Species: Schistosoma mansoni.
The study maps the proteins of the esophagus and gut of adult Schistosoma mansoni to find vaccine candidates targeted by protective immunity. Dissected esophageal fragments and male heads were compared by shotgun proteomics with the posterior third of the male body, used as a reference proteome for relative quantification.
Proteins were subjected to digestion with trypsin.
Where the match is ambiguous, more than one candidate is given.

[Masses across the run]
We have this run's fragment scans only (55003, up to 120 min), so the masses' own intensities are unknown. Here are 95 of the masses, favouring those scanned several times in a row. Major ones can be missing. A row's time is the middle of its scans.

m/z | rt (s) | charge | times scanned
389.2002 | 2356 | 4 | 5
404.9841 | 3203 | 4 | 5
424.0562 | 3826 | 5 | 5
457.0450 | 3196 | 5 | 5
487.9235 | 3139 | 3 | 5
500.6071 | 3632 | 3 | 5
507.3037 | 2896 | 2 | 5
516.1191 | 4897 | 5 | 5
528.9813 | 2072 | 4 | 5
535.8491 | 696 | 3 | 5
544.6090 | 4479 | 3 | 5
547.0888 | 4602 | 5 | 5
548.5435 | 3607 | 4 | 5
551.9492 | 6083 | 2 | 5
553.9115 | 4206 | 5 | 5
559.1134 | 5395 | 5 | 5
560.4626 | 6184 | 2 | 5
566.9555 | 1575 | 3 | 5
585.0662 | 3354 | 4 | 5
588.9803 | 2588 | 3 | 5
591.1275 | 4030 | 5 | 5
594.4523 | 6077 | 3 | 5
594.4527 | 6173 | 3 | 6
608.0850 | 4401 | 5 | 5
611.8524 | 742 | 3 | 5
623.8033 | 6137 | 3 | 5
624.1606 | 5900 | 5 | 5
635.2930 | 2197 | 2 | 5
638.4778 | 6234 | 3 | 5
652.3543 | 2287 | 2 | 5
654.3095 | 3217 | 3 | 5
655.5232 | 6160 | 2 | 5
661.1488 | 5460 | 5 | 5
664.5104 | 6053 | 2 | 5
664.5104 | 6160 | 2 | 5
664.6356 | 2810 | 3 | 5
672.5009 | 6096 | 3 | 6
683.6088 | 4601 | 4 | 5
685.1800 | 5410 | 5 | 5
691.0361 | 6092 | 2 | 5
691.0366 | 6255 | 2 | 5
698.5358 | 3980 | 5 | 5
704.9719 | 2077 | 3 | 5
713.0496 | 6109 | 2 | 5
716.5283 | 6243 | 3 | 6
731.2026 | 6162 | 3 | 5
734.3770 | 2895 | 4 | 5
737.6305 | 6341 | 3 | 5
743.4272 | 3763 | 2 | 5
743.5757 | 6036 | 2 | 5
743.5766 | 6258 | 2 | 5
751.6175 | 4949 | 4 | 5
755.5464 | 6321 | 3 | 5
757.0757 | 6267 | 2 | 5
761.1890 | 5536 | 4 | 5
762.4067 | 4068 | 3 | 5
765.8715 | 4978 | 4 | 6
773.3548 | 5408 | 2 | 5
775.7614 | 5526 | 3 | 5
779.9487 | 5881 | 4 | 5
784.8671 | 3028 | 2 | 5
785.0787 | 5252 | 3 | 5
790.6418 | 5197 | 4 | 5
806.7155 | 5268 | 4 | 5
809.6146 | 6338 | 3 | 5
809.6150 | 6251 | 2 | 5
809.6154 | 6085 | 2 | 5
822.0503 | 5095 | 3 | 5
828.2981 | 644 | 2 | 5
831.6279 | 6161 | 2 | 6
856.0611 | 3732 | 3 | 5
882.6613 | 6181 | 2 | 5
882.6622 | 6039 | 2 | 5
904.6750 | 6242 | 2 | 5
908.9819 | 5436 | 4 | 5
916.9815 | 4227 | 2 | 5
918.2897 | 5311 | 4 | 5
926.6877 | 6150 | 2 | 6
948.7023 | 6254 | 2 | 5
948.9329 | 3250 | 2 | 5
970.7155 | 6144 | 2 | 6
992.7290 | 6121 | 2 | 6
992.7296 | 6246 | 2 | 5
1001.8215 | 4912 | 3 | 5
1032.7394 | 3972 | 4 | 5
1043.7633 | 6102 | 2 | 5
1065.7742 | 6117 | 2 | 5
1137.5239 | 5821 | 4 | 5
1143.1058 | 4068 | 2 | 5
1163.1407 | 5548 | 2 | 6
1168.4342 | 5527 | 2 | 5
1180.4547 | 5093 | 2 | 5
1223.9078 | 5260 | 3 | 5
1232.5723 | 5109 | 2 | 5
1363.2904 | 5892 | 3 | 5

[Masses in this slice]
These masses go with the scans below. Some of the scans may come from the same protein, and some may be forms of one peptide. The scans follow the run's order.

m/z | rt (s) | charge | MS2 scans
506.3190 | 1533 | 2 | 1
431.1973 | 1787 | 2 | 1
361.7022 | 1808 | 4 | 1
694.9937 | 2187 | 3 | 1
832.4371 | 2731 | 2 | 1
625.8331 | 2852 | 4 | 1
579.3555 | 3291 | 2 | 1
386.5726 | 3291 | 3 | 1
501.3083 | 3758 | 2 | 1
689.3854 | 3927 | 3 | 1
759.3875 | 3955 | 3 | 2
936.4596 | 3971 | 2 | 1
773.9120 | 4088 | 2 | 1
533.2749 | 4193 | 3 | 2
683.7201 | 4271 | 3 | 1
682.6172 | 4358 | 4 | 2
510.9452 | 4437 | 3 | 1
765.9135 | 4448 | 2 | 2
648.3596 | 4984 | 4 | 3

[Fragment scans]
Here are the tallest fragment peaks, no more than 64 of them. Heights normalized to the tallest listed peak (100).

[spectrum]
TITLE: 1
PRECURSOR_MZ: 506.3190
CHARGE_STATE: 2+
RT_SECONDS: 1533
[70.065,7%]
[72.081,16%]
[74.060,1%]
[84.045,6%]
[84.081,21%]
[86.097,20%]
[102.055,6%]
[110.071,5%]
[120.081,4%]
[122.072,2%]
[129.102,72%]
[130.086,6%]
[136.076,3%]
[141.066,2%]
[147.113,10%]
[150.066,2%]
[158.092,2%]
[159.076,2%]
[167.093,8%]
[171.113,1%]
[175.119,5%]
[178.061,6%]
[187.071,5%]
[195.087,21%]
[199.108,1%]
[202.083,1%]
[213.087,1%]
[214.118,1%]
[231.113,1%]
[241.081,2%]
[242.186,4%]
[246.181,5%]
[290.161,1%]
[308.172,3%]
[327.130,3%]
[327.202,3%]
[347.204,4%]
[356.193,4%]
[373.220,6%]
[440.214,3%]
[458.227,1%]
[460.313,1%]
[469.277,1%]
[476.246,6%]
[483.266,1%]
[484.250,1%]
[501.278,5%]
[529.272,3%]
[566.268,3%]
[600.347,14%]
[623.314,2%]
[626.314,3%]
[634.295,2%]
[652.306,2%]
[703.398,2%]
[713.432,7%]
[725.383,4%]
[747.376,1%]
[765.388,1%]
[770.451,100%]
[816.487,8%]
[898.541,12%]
Candidates: {"IKGLVQPTR": "99%"}
Interpreted peaks: 175.12 is y1, 373.22 is y3, 501.28 is y4, 600.35 is y5, 713.43 is y6, 770.45 is y7, 898.54 is y8, 242.19 is b2, 158.09 is y1-NH3, 356.19 is y3-NH3, 483.27 is y4-H2O, 484.25 is y4-NH3, 171.11 is int GL, 199.11 is int PT, 70.07 is immonium P, 72.08 is immonium V, 74.06 is immonium T, 84.05 is immonium Q-NH3, 84.08 is immonium K-NH3, 86.10 is immonium L/I

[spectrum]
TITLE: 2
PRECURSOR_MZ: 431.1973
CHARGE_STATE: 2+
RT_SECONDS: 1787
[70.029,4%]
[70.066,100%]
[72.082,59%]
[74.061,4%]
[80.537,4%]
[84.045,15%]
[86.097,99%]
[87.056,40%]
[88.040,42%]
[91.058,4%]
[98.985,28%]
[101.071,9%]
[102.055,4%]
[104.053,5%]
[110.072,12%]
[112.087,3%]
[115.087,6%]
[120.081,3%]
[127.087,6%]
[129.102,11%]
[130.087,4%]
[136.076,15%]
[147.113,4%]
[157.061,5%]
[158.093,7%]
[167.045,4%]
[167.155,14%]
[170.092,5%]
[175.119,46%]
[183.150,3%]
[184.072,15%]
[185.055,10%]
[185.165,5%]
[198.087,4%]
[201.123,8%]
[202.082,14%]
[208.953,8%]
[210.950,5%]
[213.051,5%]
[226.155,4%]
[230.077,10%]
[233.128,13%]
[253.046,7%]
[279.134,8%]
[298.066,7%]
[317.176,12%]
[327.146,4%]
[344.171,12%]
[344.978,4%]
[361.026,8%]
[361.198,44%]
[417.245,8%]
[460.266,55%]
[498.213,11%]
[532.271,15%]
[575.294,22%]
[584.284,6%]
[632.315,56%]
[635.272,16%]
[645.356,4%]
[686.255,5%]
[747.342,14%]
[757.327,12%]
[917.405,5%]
Candidates: {"NDGDVWR": "99%"}
Interpreted peaks: 175.12 is y1, 361.20 is y2, 460.27 is y3, 575.29 is y4, 632.32 is y5, 747.34 is y6, 230.08 is b2, 158.09 is y1-NH3, 344.17 is y2-NH3, 213.05 is b2-NH3, 87.06 is a1, 202.08 is a2, 72.08 is immonium V, 88.04 is immonium D, 112.09 is immonium R-NH3

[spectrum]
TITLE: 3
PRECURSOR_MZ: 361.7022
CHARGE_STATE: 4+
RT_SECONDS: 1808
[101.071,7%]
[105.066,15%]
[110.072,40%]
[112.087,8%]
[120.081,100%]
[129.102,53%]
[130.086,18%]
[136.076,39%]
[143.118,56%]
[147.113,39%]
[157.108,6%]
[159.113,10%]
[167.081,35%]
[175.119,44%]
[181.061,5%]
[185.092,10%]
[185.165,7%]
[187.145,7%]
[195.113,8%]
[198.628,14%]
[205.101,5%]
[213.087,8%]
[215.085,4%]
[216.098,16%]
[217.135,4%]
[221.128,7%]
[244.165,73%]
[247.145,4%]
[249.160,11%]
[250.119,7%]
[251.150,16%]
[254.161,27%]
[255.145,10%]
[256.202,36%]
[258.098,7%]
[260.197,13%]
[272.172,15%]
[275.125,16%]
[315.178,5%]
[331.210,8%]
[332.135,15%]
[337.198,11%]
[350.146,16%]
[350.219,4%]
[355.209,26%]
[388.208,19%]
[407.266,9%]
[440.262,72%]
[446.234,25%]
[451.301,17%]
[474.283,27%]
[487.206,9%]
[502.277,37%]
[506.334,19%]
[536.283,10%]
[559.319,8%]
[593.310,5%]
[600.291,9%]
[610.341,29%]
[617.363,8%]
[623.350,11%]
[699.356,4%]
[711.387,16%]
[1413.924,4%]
Candidates: {"RPTFVLHHPDPK": "99%"}
Interpreted peaks: 147.11 is y1, 244.17 is y2, 593.31 is y5, 254.16 is b2, 355.21 is b3, 502.28 is b4, 129.10 is y1-H2O, 130.09 is y1-NH3, 337.20 is b3-H2O, 474.28 is a4, 350.15 is int HPD, 350.22 is int VLH, 388.21 is int LHH, 487.21 is int HHPD, 110.07 is immonium H, 112.09 is immonium R-NH3, 120.08 is immonium F

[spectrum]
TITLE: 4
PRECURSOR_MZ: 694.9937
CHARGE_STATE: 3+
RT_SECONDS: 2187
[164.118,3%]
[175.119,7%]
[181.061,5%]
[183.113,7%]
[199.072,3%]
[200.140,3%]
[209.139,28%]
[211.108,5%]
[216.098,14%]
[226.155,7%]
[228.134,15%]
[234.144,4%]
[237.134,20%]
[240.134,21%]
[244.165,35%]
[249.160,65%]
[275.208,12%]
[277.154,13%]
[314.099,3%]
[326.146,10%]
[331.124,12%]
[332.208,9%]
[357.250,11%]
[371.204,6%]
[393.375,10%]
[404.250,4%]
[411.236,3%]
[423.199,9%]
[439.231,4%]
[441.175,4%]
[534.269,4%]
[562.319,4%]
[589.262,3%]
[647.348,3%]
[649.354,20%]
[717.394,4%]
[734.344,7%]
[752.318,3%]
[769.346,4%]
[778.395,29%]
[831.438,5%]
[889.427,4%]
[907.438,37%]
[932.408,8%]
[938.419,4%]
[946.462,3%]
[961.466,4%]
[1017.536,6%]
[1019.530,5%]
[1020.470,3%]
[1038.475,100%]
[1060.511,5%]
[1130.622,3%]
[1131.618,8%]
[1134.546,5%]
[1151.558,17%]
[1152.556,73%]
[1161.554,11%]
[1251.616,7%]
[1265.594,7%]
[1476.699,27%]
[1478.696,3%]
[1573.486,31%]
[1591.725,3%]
Candidates: {"LYSQDPNNLMEESSAEKK": "99%"}
Interpreted peaks: 275.21 is y2, 404.25 is y3, 562.32 is y5, 649.35 is y6, 778.40 is y7, 907.44 is y8, 1038.48 is y9, 1151.56 is y10, 1265.59 is y11, 1476.70 is y13, 1591.73 is y14, 277.15 is b2, 932.41 is b8, 889.43 is y8-H2O, 1020.47 is y9-H2O, 1134.55 is y10-NH3, 589.26 is b5-H2O, 249.16 is a2, 200.14 is int NL-CO, 216.10 is int SQ, 228.13 is int NL, 326.15 is int PNN, 331.12 is int SQD, 439.23 is int PNNL, 441.18 is int DPNN

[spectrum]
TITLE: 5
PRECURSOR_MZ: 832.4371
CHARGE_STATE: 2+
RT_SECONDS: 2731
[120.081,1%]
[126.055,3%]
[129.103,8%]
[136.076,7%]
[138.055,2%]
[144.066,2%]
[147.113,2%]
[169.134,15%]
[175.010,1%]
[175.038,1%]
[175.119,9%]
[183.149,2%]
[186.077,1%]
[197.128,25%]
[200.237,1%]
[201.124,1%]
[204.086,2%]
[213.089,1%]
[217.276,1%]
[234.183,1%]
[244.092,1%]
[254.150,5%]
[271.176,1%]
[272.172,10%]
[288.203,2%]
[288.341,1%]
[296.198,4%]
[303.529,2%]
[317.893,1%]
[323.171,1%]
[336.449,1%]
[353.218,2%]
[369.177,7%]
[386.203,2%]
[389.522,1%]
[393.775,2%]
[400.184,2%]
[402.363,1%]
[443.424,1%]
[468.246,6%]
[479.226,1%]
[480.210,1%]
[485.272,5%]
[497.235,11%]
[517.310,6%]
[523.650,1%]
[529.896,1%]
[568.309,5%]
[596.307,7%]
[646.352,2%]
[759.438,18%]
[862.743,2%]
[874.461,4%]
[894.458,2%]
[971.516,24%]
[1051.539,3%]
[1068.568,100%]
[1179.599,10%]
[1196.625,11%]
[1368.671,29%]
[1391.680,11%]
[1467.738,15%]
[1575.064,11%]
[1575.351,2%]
Candidates: {"VPVGDQPPDIETQIR": "99%"}
Interpreted peaks: 175.12 is y1, 288.20 is y2, 517.31 is y4, 646.35 is y5, 759.44 is y6, 874.46 is y7, 971.52 is y8, 1068.57 is y9, 1196.63 is y10, 1368.67 is y12, 1467.74 is y13, 197.13 is b2, 296.20 is b3, 353.22 is b4, 468.25 is b5, 596.31 is b6, 271.18 is y2-NH3, 1051.54 is y9-NH3, 1179.60 is y10-NH3, 169.13 is a2, 568.31 is a6, 213.09 is int PD, 244.09 is int DQ, 254.15 is int PVG, 323.17 is int QPP, 369.18 is int PVGD, 400.18 is int VGDQ, 497.24 is int PVGDQ

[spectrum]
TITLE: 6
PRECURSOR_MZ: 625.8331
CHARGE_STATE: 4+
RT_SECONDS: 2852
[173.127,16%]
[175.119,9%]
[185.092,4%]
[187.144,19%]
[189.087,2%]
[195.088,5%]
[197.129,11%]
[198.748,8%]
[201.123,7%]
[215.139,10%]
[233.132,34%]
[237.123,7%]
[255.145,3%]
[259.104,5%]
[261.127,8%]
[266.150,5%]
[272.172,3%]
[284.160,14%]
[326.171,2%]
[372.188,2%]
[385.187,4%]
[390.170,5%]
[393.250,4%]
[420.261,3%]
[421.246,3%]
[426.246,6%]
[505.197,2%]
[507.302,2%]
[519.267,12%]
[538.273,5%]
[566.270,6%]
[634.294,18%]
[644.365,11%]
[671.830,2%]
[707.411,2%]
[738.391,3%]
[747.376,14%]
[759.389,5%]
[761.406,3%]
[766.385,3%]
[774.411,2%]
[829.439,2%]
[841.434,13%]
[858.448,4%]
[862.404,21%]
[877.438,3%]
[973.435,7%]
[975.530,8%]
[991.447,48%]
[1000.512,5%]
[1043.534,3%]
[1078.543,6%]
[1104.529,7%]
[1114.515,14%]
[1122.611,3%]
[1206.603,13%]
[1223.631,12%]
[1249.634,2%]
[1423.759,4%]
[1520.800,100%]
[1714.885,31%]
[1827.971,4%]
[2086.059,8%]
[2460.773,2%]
Candidates: {"LTSLSGNLGHPSIPERPGNIGMPR": "90%"}
Interpreted peaks: 175.12 is y1, 272.17 is y2, 841.43 is y8, 1223.63 is y11, 1423.76 is y13, 1520.80 is y14, 829.44 is y15++, 1714.89 is y16, 1827.97 is y17, 2086.06 is y20, 1043.53 is y20++, 215.14 is b2, 255.15 is y2-NH3, 1206.60 is y11-NH3, 197.13 is b2-H2O, 284.16 is b3-H2O, 187.14 is a2, 173.13 is int SL-CO, 185.09 is int PS, 189.09 is int TS, 195.09 is int GH, 201.12 is int SL, 259.10 is int SGN, 372.19 is int LSGN
Probably co-isolated: QPIVIGGSGSTYTYGYVDHGFRK (4+), giving 507.30 is y4, 644.37 is y5, 759.39 is y6, 1078.54 is y9

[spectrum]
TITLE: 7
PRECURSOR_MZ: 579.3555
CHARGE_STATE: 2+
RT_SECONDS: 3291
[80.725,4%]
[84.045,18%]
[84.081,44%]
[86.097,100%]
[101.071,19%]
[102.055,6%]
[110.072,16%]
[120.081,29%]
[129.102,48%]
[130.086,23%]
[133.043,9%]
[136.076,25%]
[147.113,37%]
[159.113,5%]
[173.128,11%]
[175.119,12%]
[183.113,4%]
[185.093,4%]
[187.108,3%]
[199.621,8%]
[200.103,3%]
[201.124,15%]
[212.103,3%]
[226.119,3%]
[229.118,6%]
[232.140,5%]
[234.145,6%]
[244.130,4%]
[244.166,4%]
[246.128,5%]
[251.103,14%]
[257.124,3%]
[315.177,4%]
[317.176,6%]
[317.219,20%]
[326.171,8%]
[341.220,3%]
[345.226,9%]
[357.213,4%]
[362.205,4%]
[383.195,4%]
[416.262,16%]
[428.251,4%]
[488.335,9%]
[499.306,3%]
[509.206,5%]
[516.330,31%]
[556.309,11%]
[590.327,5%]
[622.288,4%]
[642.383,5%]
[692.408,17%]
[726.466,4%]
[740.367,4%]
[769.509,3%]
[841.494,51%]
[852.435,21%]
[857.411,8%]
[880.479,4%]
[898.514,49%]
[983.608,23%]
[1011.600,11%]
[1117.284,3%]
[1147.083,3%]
Candidates: {"RFVLPLDGLK": "99%"}
Interpreted peaks: 147.11 is y1, 317.22 is y3, 642.38 is y6, 516.33 is b4, 726.47 is b6, 841.49 is b7, 898.51 is b8, 1011.60 is b9, 129.10 is y1-H2O, 130.09 is y1-NH3, 499.31 is b4-NH3, 488.34 is a4, 983.61 is a9, 201.12 is int LD-CO, 229.12 is int LD, 326.17 is int PLD, 383.20 is int PLDG, 84.08 is immonium K-NH3, 86.10 is immonium L/I, 120.08 is immonium F
Probably co-isolated: KDIAQVTQC[Carbamidomethyl]IYALGR (3+), giving 175.12 is y1, 232.14 is y2, 244.13 is b2, 345.23 is y3, 357.21 is b3, 416.26 is y4, 428.25 is b4, 556.31 is b5, 692.41 is y6, 852.44 is y7

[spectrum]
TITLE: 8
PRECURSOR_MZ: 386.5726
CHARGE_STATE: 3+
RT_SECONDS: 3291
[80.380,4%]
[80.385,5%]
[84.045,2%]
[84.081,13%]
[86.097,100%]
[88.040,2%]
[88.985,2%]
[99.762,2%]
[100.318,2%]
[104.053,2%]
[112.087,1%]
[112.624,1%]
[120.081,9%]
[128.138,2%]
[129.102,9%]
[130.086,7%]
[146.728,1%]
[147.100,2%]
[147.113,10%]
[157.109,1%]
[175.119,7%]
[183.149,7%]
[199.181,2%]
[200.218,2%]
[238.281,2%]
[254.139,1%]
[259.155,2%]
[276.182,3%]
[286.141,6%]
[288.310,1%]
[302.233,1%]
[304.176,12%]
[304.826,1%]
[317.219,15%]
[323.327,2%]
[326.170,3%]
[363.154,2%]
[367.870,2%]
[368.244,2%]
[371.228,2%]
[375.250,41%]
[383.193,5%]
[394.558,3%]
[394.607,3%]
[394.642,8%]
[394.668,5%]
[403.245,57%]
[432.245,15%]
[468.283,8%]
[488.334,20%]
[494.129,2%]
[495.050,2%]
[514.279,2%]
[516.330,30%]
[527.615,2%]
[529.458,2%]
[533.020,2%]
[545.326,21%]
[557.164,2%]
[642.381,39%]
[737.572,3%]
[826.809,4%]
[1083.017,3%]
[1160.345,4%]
The same neutral mass as scan 7, in a different charge state and at about the same time. Shared peaks include scan 7's b4, y1, y3 and y6.
Candidates: {"RFVLPLDGLK": "99%"}
Interpreted peaks: 147.11 is y1, 317.22 is y3, 432.25 is y4, 545.33 is y5, 642.38 is y6, 304.18 is b2, 403.25 is b3, 516.33 is b4, 129.10 is y1-H2O, 130.09 is y1-NH3, 276.18 is a2, 375.25 is a3, 488.33 is a4, 286.14 is int LDG, 326.17 is int PLD, 383.19 is int PLDG, 84.08 is immonium K-NH3, 86.10 is immonium L/I, 88.04 is immonium D, 112.09 is immonium R-NH3, 120.08 is immonium F

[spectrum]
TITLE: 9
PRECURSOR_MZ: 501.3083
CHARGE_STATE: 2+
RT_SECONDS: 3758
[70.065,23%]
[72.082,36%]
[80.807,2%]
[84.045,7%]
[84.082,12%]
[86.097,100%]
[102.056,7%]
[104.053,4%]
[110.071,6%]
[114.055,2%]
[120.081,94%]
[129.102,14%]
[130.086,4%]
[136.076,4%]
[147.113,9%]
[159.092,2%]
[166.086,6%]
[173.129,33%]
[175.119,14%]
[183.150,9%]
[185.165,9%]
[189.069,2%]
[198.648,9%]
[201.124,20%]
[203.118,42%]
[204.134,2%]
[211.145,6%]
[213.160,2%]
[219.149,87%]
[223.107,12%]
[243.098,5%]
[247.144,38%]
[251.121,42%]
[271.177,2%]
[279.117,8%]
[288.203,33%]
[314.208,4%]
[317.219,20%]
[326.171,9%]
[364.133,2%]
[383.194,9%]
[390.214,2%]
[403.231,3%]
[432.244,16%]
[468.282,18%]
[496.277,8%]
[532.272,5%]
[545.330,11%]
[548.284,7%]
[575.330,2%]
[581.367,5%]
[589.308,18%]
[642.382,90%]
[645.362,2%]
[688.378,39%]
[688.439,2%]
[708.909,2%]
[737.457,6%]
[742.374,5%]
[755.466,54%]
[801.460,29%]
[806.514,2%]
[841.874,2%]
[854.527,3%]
Compared with scan 8, this peptide measures about 156.09 Da lighter. The peaks in common include that scan's y1, y3, y4, y5 and y6. Moved by the same mass: scan 8's b3 to 247.14 (b2 here).
Candidates: {"FVLPLDGLK": "90%"}
Interpreted peaks: 147.11 is y1, 317.22 is y3, 432.24 is y4, 545.33 is y5, 642.38 is y6, 755.47 is y7, 854.53 is y8, 247.14 is b2, 129.10 is y1-H2O, 130.09 is y1-NH3, 737.46 is y7-H2O, 219.15 is a2, 183.15 is int LP-CO, 185.17 is int VL-CO, 211.15 is int LP, 213.16 is int VL, 326.17 is int PLD, 383.19 is int PLDG, 496.28 is int PLDGL, 70.07 is immonium P, 72.08 is immonium V, 84.08 is immonium K-NH3, 86.10 is immonium L/I, 120.08 is immonium F
Probably co-isolated: SLIVWDLR (2+), giving 175.12 is y1, 201.12 is b2, 288.20 is y2, 314.21 is b3, 403.23 is y3, 589.31 is y4, 688.38 is y5, 801.46 is y6

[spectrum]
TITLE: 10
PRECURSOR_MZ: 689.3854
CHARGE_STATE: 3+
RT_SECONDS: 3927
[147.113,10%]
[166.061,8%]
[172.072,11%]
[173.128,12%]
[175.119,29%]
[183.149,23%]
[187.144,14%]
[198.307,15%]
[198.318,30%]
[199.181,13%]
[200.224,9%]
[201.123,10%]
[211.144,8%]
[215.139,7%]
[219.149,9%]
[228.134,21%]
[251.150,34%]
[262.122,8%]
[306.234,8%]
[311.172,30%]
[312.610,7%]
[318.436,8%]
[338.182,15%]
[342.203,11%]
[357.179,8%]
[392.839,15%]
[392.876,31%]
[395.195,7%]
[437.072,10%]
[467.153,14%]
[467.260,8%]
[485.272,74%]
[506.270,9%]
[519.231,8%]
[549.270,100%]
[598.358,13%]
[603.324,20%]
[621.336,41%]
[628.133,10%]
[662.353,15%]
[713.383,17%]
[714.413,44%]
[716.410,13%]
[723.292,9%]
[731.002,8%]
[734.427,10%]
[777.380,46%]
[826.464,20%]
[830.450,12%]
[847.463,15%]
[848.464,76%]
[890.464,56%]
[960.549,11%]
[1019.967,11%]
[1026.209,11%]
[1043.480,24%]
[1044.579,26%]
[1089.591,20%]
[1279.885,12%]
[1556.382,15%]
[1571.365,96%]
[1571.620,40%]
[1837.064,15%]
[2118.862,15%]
Candidates: {"IHSPSVLNLTLIDLPGM[Oxidation]TK via the M+1 peak": "80%", "IHSPSVLNLTLIDLP[Oxidation]GMTK via the M+1 peak": "15%"}
The peaks do not settle the modification site.
Interpreted peaks for the leading candidate: 147.11 is y1, 395.20 is y3, 549.27 is y5, 662.35 is y6, 777.38 is y7, 890.46 is y8, 251.15 is b2, 338.18 is b3, 621.34 is b6, 311.17 is b6++, 848.46 is b8, 485.27 is y5-CH4SO, 598.36 is y6-CH4SO, 713.38 is y7-CH4SO, 826.46 is y8-CH4SO, 603.32 is b6-H2O, 716.41 is b7-H2O, 830.45 is b8-H2O, 1044.58 is b10-H2O, 342.20 is int LID

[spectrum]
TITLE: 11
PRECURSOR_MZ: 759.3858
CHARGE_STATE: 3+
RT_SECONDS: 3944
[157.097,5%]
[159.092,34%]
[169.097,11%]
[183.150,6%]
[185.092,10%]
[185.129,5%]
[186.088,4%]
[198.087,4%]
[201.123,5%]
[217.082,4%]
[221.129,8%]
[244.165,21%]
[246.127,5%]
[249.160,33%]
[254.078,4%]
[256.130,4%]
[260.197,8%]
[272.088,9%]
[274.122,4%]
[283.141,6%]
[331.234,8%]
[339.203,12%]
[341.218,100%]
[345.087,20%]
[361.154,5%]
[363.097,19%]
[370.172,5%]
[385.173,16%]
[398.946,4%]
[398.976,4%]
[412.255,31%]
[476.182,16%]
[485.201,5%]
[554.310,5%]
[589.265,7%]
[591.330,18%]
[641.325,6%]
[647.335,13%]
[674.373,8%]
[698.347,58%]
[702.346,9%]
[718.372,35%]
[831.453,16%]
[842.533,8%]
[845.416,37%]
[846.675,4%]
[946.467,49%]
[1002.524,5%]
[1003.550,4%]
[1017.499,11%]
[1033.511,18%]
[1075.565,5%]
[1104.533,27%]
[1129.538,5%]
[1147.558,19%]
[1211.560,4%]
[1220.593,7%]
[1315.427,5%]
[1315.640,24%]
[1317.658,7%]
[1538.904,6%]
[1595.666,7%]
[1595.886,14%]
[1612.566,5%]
Candidates: {"YIKWPLQGWSATFGGGDAPPK": "99%"}
Interpreted peaks: 244.17 is y2, 341.22 is y3, 412.26 is y4, 641.33 is y7, 698.35 is y8, 845.42 is y9, 946.47 is y10, 1017.50 is y11, 1104.53 is y12, 591.33 is b4, 249.16 is a2, 169.10 is int AP, 186.09 is int QG, 339.20 is int PLQ, 159.09 is immonium W

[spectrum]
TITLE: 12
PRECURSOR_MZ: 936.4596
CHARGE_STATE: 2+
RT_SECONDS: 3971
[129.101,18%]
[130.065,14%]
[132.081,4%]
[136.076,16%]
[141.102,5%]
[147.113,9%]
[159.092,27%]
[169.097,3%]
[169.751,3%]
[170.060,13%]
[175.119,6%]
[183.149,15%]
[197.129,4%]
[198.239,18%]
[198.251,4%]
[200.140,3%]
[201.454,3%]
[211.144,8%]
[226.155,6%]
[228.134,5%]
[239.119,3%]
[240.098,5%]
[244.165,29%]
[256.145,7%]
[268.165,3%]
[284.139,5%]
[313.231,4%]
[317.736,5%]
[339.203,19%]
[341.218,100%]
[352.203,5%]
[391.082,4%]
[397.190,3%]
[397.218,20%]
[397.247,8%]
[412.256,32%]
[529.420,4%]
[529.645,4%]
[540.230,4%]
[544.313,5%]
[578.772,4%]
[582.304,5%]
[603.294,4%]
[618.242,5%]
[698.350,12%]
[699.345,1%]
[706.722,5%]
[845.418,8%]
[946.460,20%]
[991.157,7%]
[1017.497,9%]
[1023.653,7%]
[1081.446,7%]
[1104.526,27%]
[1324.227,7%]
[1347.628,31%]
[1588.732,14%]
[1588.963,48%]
Against scan 11, this peptide measures about 404.23 Da lighter. Recurring here: scan 11's y2, y3, y4, y8, y9, y10, y11 and y12.
Candidates: {"WPLQGWSATFGGGDAPPK": "99%"}
Interpreted peaks: 147.11 is y1, 244.17 is y2, 341.22 is y3, 412.26 is y4, 698.35 is y8, 845.42 is y9, 946.46 is y10, 1017.50 is y11, 1104.53 is y12, 1347.63 is y14, 284.14 is b2, 397.22 is b3, 582.30 is b5, 129.10 is y1-H2O, 226.16 is y2-H2O, 256.15 is a2, 141.10 is int AP-CO, 169.10 is int AP, 183.15 is int PL-CO, 211.14 is int PL, 339.20 is int PLQ, 159.09 is immonium W

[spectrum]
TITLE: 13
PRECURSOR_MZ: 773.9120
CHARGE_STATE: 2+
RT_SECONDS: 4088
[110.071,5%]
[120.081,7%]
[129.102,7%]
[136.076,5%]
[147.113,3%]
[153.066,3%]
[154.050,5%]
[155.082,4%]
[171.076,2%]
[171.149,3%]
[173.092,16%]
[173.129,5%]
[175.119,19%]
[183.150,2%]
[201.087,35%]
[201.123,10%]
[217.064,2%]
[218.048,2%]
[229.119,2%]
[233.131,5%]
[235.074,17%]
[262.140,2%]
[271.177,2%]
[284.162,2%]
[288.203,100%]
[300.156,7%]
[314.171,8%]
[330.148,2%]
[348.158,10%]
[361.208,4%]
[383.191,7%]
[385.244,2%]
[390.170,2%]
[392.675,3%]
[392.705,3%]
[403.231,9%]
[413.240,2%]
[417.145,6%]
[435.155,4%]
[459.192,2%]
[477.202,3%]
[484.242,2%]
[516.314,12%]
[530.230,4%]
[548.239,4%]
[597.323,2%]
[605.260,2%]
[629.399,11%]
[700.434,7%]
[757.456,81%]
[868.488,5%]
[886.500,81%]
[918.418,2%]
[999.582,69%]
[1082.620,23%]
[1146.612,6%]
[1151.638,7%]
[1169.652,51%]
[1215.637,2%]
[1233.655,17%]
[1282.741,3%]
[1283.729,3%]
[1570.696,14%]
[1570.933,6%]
Candidates: {"AEISM[Oxidation]LEGAILDIR": "99%"}
Interpreted peaks: 175.12 is y1, 288.20 is y2, 403.23 is y3, 516.31 is y4, 629.40 is y5, 700.43 is y6, 757.46 is y7, 886.50 is y8, 999.58 is y9, 1146.61 is y10, 1233.66 is y11, 201.09 is b2, 314.17 is b3, 548.24 is b5, 918.42 is b9, 271.18 is y2-NH3, 868.49 is y8-H2O, 1082.62 is y10-CH4SO, 1169.65 is y11-CH4SO, 1215.64 is y11-H2O, 1282.74 is y12-CH4SO, 383.19 is b4-H2O, 484.24 is b5-CH4SO, 530.23 is b5-H2O, 597.32 is b6-CH4SO, 173.09 is a2, 173.13 is int IS-CO, 201.12 is int IS, 217.06 is int SM[Oxidation]-H2O, 229.12 is int LD, 235.07 is int SM[Oxidation], 300.16 is int LEG, 330.15 is int ISM[Oxidation]-H2O, 348.16 is int ISM[Oxidation], 390.17 is int M[Oxidation]LE, 413.24 is int AILD, 477.20 is int EISM[Oxidation]

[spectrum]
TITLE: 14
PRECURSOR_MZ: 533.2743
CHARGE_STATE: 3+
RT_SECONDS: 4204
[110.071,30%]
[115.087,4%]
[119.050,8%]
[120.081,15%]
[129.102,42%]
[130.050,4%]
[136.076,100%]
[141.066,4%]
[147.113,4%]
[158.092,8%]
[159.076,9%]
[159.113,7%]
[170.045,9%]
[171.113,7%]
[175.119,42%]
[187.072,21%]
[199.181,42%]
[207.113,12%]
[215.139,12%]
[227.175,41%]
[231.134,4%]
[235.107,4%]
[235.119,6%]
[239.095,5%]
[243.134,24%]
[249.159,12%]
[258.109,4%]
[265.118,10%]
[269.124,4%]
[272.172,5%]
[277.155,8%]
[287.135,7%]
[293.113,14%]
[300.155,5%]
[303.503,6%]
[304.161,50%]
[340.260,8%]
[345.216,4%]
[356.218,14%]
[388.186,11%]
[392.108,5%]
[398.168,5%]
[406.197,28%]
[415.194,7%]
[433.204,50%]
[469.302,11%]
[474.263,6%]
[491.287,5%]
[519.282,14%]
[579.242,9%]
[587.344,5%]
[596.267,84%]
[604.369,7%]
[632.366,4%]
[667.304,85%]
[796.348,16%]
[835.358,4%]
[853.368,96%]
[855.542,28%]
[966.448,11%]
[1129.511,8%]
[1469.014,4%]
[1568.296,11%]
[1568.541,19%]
Candidates: {"LLLEYLGEAYEER": "99%"}
Interpreted peaks: 175.12 is y1, 304.16 is y2, 433.20 is y3, 596.27 is y4, 667.30 is y5, 796.35 is y6, 853.37 is y7, 966.45 is y8, 1129.51 is y9, 227.18 is b2, 340.26 is b3, 469.30 is b4, 632.37 is b5, 158.09 is y1-NH3, 287.14 is y2-NH3, 415.19 is y3-H2O, 579.24 is y4-NH3, 835.36 is y7-H2O, 199.18 is a2, 604.37 is a5, 159.08 is int GE-CO, 171.11 is int LG, 187.07 is int GE, 207.11 is int AY-CO, 215.14 is int LE-CO, 235.11 is int AY, 243.13 is int LE, 249.16 is int YL-CO, 258.11 is int GEA, 265.12 is int EY-CO, 277.16 is int YL, 293.11 is int EY, 300.16 is int LGE, 356.22 is int LLE, 388.19 is int LEY-H2O, 406.20 is int LEY, 519.28 is int LLEY, 136.08 is immonium Y

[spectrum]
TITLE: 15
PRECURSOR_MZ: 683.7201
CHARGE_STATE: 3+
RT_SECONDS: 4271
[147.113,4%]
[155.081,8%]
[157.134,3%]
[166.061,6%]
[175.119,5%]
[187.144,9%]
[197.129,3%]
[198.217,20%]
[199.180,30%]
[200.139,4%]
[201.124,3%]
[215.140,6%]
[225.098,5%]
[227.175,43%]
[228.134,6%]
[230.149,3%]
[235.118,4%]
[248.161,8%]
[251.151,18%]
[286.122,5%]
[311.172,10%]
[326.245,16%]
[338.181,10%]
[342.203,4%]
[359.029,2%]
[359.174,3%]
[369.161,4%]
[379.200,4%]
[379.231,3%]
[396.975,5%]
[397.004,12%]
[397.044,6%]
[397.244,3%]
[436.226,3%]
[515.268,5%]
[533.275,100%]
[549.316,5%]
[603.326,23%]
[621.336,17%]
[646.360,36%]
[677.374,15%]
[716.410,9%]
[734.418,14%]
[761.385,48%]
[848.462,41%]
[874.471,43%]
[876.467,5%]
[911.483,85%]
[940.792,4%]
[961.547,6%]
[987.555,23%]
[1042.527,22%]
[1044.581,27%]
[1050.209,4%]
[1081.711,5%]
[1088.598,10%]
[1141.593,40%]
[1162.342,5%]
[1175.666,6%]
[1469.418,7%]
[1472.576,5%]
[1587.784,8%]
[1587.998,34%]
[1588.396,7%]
Candidates: {"IHSPSVLNLTLIDLPGMTK": "99%"}
Interpreted peaks: 147.11 is y1, 248.16 is y2, 379.20 is y3, 436.23 is y4, 533.28 is y5, 646.36 is y6, 761.39 is y7, 874.47 is y8, 987.56 is y9, 1088.60 is y10, 251.15 is b2, 338.18 is b3, 621.34 is b6, 311.17 is b6++, 734.42 is b7, 848.46 is b8, 961.55 is b9, 230.15 is y2-H2O, 515.27 is y5-H2O, 603.33 is b6-H2O, 716.41 is b7-H2O, 1044.58 is b10-H2O, 155.08 is int PG, 187.14 is int LT-CO, 197.13 is int LT-H2O, 199.18 is int LI-CO, 200.14 is int LN-CO, 215.14 is int LT, 225.10 is int HS, 227.18 is int LI, 228.13 is int LN, 286.12 is int PGM, 342.20 is int LID, 397.24 is int PSVL

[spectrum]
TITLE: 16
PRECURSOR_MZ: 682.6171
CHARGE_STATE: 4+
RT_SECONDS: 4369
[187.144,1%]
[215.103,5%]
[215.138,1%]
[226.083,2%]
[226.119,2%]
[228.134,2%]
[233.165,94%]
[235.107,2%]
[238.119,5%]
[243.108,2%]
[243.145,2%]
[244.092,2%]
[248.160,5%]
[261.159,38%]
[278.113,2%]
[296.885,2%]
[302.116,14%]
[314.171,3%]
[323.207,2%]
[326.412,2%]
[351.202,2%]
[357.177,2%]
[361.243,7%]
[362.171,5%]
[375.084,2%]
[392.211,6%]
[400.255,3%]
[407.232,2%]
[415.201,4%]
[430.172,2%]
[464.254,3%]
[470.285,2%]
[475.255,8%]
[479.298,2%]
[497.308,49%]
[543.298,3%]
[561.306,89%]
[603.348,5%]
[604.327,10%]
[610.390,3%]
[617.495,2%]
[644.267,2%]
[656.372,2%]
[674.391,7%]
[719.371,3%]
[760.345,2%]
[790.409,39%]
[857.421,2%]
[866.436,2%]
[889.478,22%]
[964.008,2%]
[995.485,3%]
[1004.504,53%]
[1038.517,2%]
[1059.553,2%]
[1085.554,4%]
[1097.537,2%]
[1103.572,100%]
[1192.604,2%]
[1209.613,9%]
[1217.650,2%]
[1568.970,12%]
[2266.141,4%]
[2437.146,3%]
Candidates: {"IAYNKEFETLKVDFLNQLPGM[Oxidation]LK": "90%"}
Interpreted peaks: 407.23 is y3, 464.25 is y4, 561.31 is y5, 674.39 is y6, 719.37 is b6, 866.44 is b7, 995.49 is b8, 1209.61 is b10, 400.26 is y4-CH4SO, 497.31 is y5-CH4SO, 610.39 is y6-CH4SO

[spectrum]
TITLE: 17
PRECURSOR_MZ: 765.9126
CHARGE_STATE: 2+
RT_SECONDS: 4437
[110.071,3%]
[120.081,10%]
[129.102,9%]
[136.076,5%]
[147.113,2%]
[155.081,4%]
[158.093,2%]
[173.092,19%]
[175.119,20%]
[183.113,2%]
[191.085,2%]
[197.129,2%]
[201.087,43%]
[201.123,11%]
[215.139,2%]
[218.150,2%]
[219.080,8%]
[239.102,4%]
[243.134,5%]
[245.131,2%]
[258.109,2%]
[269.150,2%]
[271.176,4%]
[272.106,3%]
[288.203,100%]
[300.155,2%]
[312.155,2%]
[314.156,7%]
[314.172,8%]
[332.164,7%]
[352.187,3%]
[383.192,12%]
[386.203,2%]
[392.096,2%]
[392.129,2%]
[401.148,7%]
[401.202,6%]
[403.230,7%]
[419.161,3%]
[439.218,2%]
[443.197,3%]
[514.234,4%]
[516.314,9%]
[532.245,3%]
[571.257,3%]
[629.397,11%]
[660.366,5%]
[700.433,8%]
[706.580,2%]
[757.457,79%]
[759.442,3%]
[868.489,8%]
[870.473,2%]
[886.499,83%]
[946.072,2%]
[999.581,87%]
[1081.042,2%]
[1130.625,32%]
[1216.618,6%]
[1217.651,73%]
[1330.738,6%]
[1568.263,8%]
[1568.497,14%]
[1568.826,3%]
Compared with scan 13, the neutral mass is about 16.00 Da lighter. Recurring here: scan 13's y2, y3, y4, y5, y6, y7, y8 and y9. Moved by the same mass: that scan's b5 to 532.25, y10 to 1130.63, y11 to 1217.65.
Candidates: {"AEISMLEGAILDIR": "99%"}
Interpreted peaks: 175.12 is y1, 288.20 is y2, 403.23 is y3, 516.31 is y4, 629.40 is y5, 700.43 is y6, 757.46 is y7, 886.50 is y8, 999.58 is y9, 1130.63 is y10, 1217.65 is y11, 1330.74 is y12, 201.09 is b2, 314.17 is b3, 401.20 is b4, 532.25 is b5, 158.09 is y1-NH3, 271.18 is y2-NH3, 386.20 is y3-NH3, 868.49 is y8-H2O, 383.19 is b4-H2O, 514.23 is b5-H2O, 173.09 is a2, 183.11 is int IS-H2O, 191.09 is int SM-CO, 201.12 is int IS, 215.14 is int EI-CO, 219.08 is int SM, 243.13 is int EI, 245.13 is int ML, 258.11 is int EGA, 300.16 is int LEG, 332.16 is int ISM

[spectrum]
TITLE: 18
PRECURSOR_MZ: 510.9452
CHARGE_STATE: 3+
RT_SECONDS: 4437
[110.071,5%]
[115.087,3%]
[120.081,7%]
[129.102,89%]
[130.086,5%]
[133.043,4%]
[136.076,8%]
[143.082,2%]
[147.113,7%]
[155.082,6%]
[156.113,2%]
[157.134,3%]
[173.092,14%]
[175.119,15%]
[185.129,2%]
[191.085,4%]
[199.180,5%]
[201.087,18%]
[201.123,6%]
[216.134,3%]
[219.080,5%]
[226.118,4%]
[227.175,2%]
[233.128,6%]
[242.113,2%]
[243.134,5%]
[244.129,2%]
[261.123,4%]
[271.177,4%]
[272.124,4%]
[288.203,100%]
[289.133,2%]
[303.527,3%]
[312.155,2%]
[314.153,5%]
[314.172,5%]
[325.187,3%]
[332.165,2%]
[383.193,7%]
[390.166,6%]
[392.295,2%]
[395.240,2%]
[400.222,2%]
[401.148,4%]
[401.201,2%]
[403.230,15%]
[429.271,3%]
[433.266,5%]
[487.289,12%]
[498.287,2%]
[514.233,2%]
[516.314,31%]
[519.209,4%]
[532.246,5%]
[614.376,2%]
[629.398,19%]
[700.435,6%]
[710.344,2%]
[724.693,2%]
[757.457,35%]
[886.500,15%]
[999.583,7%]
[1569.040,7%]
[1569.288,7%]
Same neutral mass as scan 17, in a different charge state and at about the same time. The peaks in common include scan 17's y2, y3, y4, y5, y6, y7, y8 and y9.
Candidates: {"AEISMLEGAILDIR": "99%"}
Interpreted peaks: 175.12 is y1, 288.20 is y2, 403.23 is y3, 516.31 is y4, 629.40 is y5, 700.44 is y6, 757.46 is y7, 886.50 is y8, 999.58 is y9, 201.09 is b2, 314.17 is b3, 401.20 is b4, 532.25 is b5, 271.18 is y2-NH3, 383.19 is b4-H2O, 514.23 is b5-H2O, 173.09 is a2, 157.13 is int AI-CO, 185.13 is int AI, 191.09 is int SM-CO, 199.18 is int IL-CO, 201.12 is int IS, 219.08 is int SM, 227.18 is int IL, 243.13 is int EI, 314.15 is int ISM-H2O, 332.17 is int ISM

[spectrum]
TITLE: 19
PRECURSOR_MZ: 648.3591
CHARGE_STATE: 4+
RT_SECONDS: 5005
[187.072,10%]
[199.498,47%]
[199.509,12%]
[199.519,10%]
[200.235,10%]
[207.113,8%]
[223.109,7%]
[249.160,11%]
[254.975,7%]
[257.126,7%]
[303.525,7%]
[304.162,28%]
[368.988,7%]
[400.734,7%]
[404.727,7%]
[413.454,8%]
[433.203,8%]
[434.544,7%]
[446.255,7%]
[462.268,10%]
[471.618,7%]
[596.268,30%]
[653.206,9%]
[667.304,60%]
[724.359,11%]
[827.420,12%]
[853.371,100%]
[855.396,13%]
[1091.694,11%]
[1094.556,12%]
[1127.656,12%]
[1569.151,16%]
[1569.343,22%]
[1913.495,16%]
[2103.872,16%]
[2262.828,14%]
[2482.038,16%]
Against scan 14, this peptide measures about 992.61 Da heavier. Recurring here: scan 14's y2, y3, y4, y5 and y7.
Candidates: {"IKGLVQPTRLLLEYLGEAYEER": "60%"}
Interpreted peaks: 304.16 is y2, 433.20 is y3, 596.27 is y4, 667.30 is y5, 853.37 is y7

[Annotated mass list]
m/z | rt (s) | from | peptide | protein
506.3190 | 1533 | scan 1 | IKGLVQPTR | Smp_102070
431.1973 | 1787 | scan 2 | NDGDVWR | Smp_102070
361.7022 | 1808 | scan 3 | RPTFVLHHPDPK | dynamin GTPase (A0A3Q0KLH5)
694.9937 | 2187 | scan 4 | LYSQDPNNLMEESSAEKK | dynamin GTPase (A0A3Q0KLH5)
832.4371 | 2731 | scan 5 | VPVGDQPPDIETQIR | dynamin GTPase (A0A3Q0KLH5)
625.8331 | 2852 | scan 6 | LTSLSGNLGHPSIPERPGNIGMPR | dynamin GTPase (A0A3Q0KLH5)
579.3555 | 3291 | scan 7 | RFVLPLDGLK | dynamin GTPase (A0A3Q0KLH5)
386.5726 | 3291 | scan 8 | RFVLPLDGLK | dynamin GTPase (A0A3Q0KLH5)
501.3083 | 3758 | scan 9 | FVLPLDGLK | dynamin GTPase (A0A3Q0KLH5)
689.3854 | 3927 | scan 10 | IHSPSVLNLTLIDLPGM[Oxidation]TK via the M+1 peak (site uncertain) | dynamin GTPase (A0A3Q0KLH5)
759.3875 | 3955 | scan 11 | YIKWPLQGWSATFGGGDAPPK | Smp_102070
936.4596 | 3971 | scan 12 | WPLQGWSATFGGGDAPPK | Smp_102070
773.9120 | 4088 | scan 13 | AEISM[Oxidation]LEGAILDIR | Smp_102070
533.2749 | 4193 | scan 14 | LLLEYLGEAYEER | Smp_102070
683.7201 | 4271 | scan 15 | IHSPSVLNLTLIDLPGMTK | dynamin GTPase (A0A3Q0KLH5)
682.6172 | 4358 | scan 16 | IAYNKEFETLKVDFLNQLPGM[Oxidation]LK | Smp_102070
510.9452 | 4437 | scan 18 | AEISMLEGAILDIR | Smp_102070
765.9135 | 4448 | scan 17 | AEISMLEGAILDIR | Smp_102070
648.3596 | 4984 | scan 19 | IKGLVQPTRLLLEYLGEAYEER (uncertain) | Smp_102070, if the peptide is right

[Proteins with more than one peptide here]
- Scans 1, 2, 11, 12, 13, 14, 16, 17 and 18: 7 peptides of Glutathione S-transferase class-mu 26 kDa isozyme (Smp_102070, P35661). These scans cover residues 10-31, 36-42, 90-103, 109-131 and 175-195 of its 195 residues. Scan 19 may belong here too.
- Scans 3, 4, 5, 6, 7, 8, 9, 10 and 15: 7 peptides of dynamin GTPase (A0A3Q0KLH5). These scans cover residues 126-159, 559-568, 580-591, 699-716 and 918-941 of its 948 residues.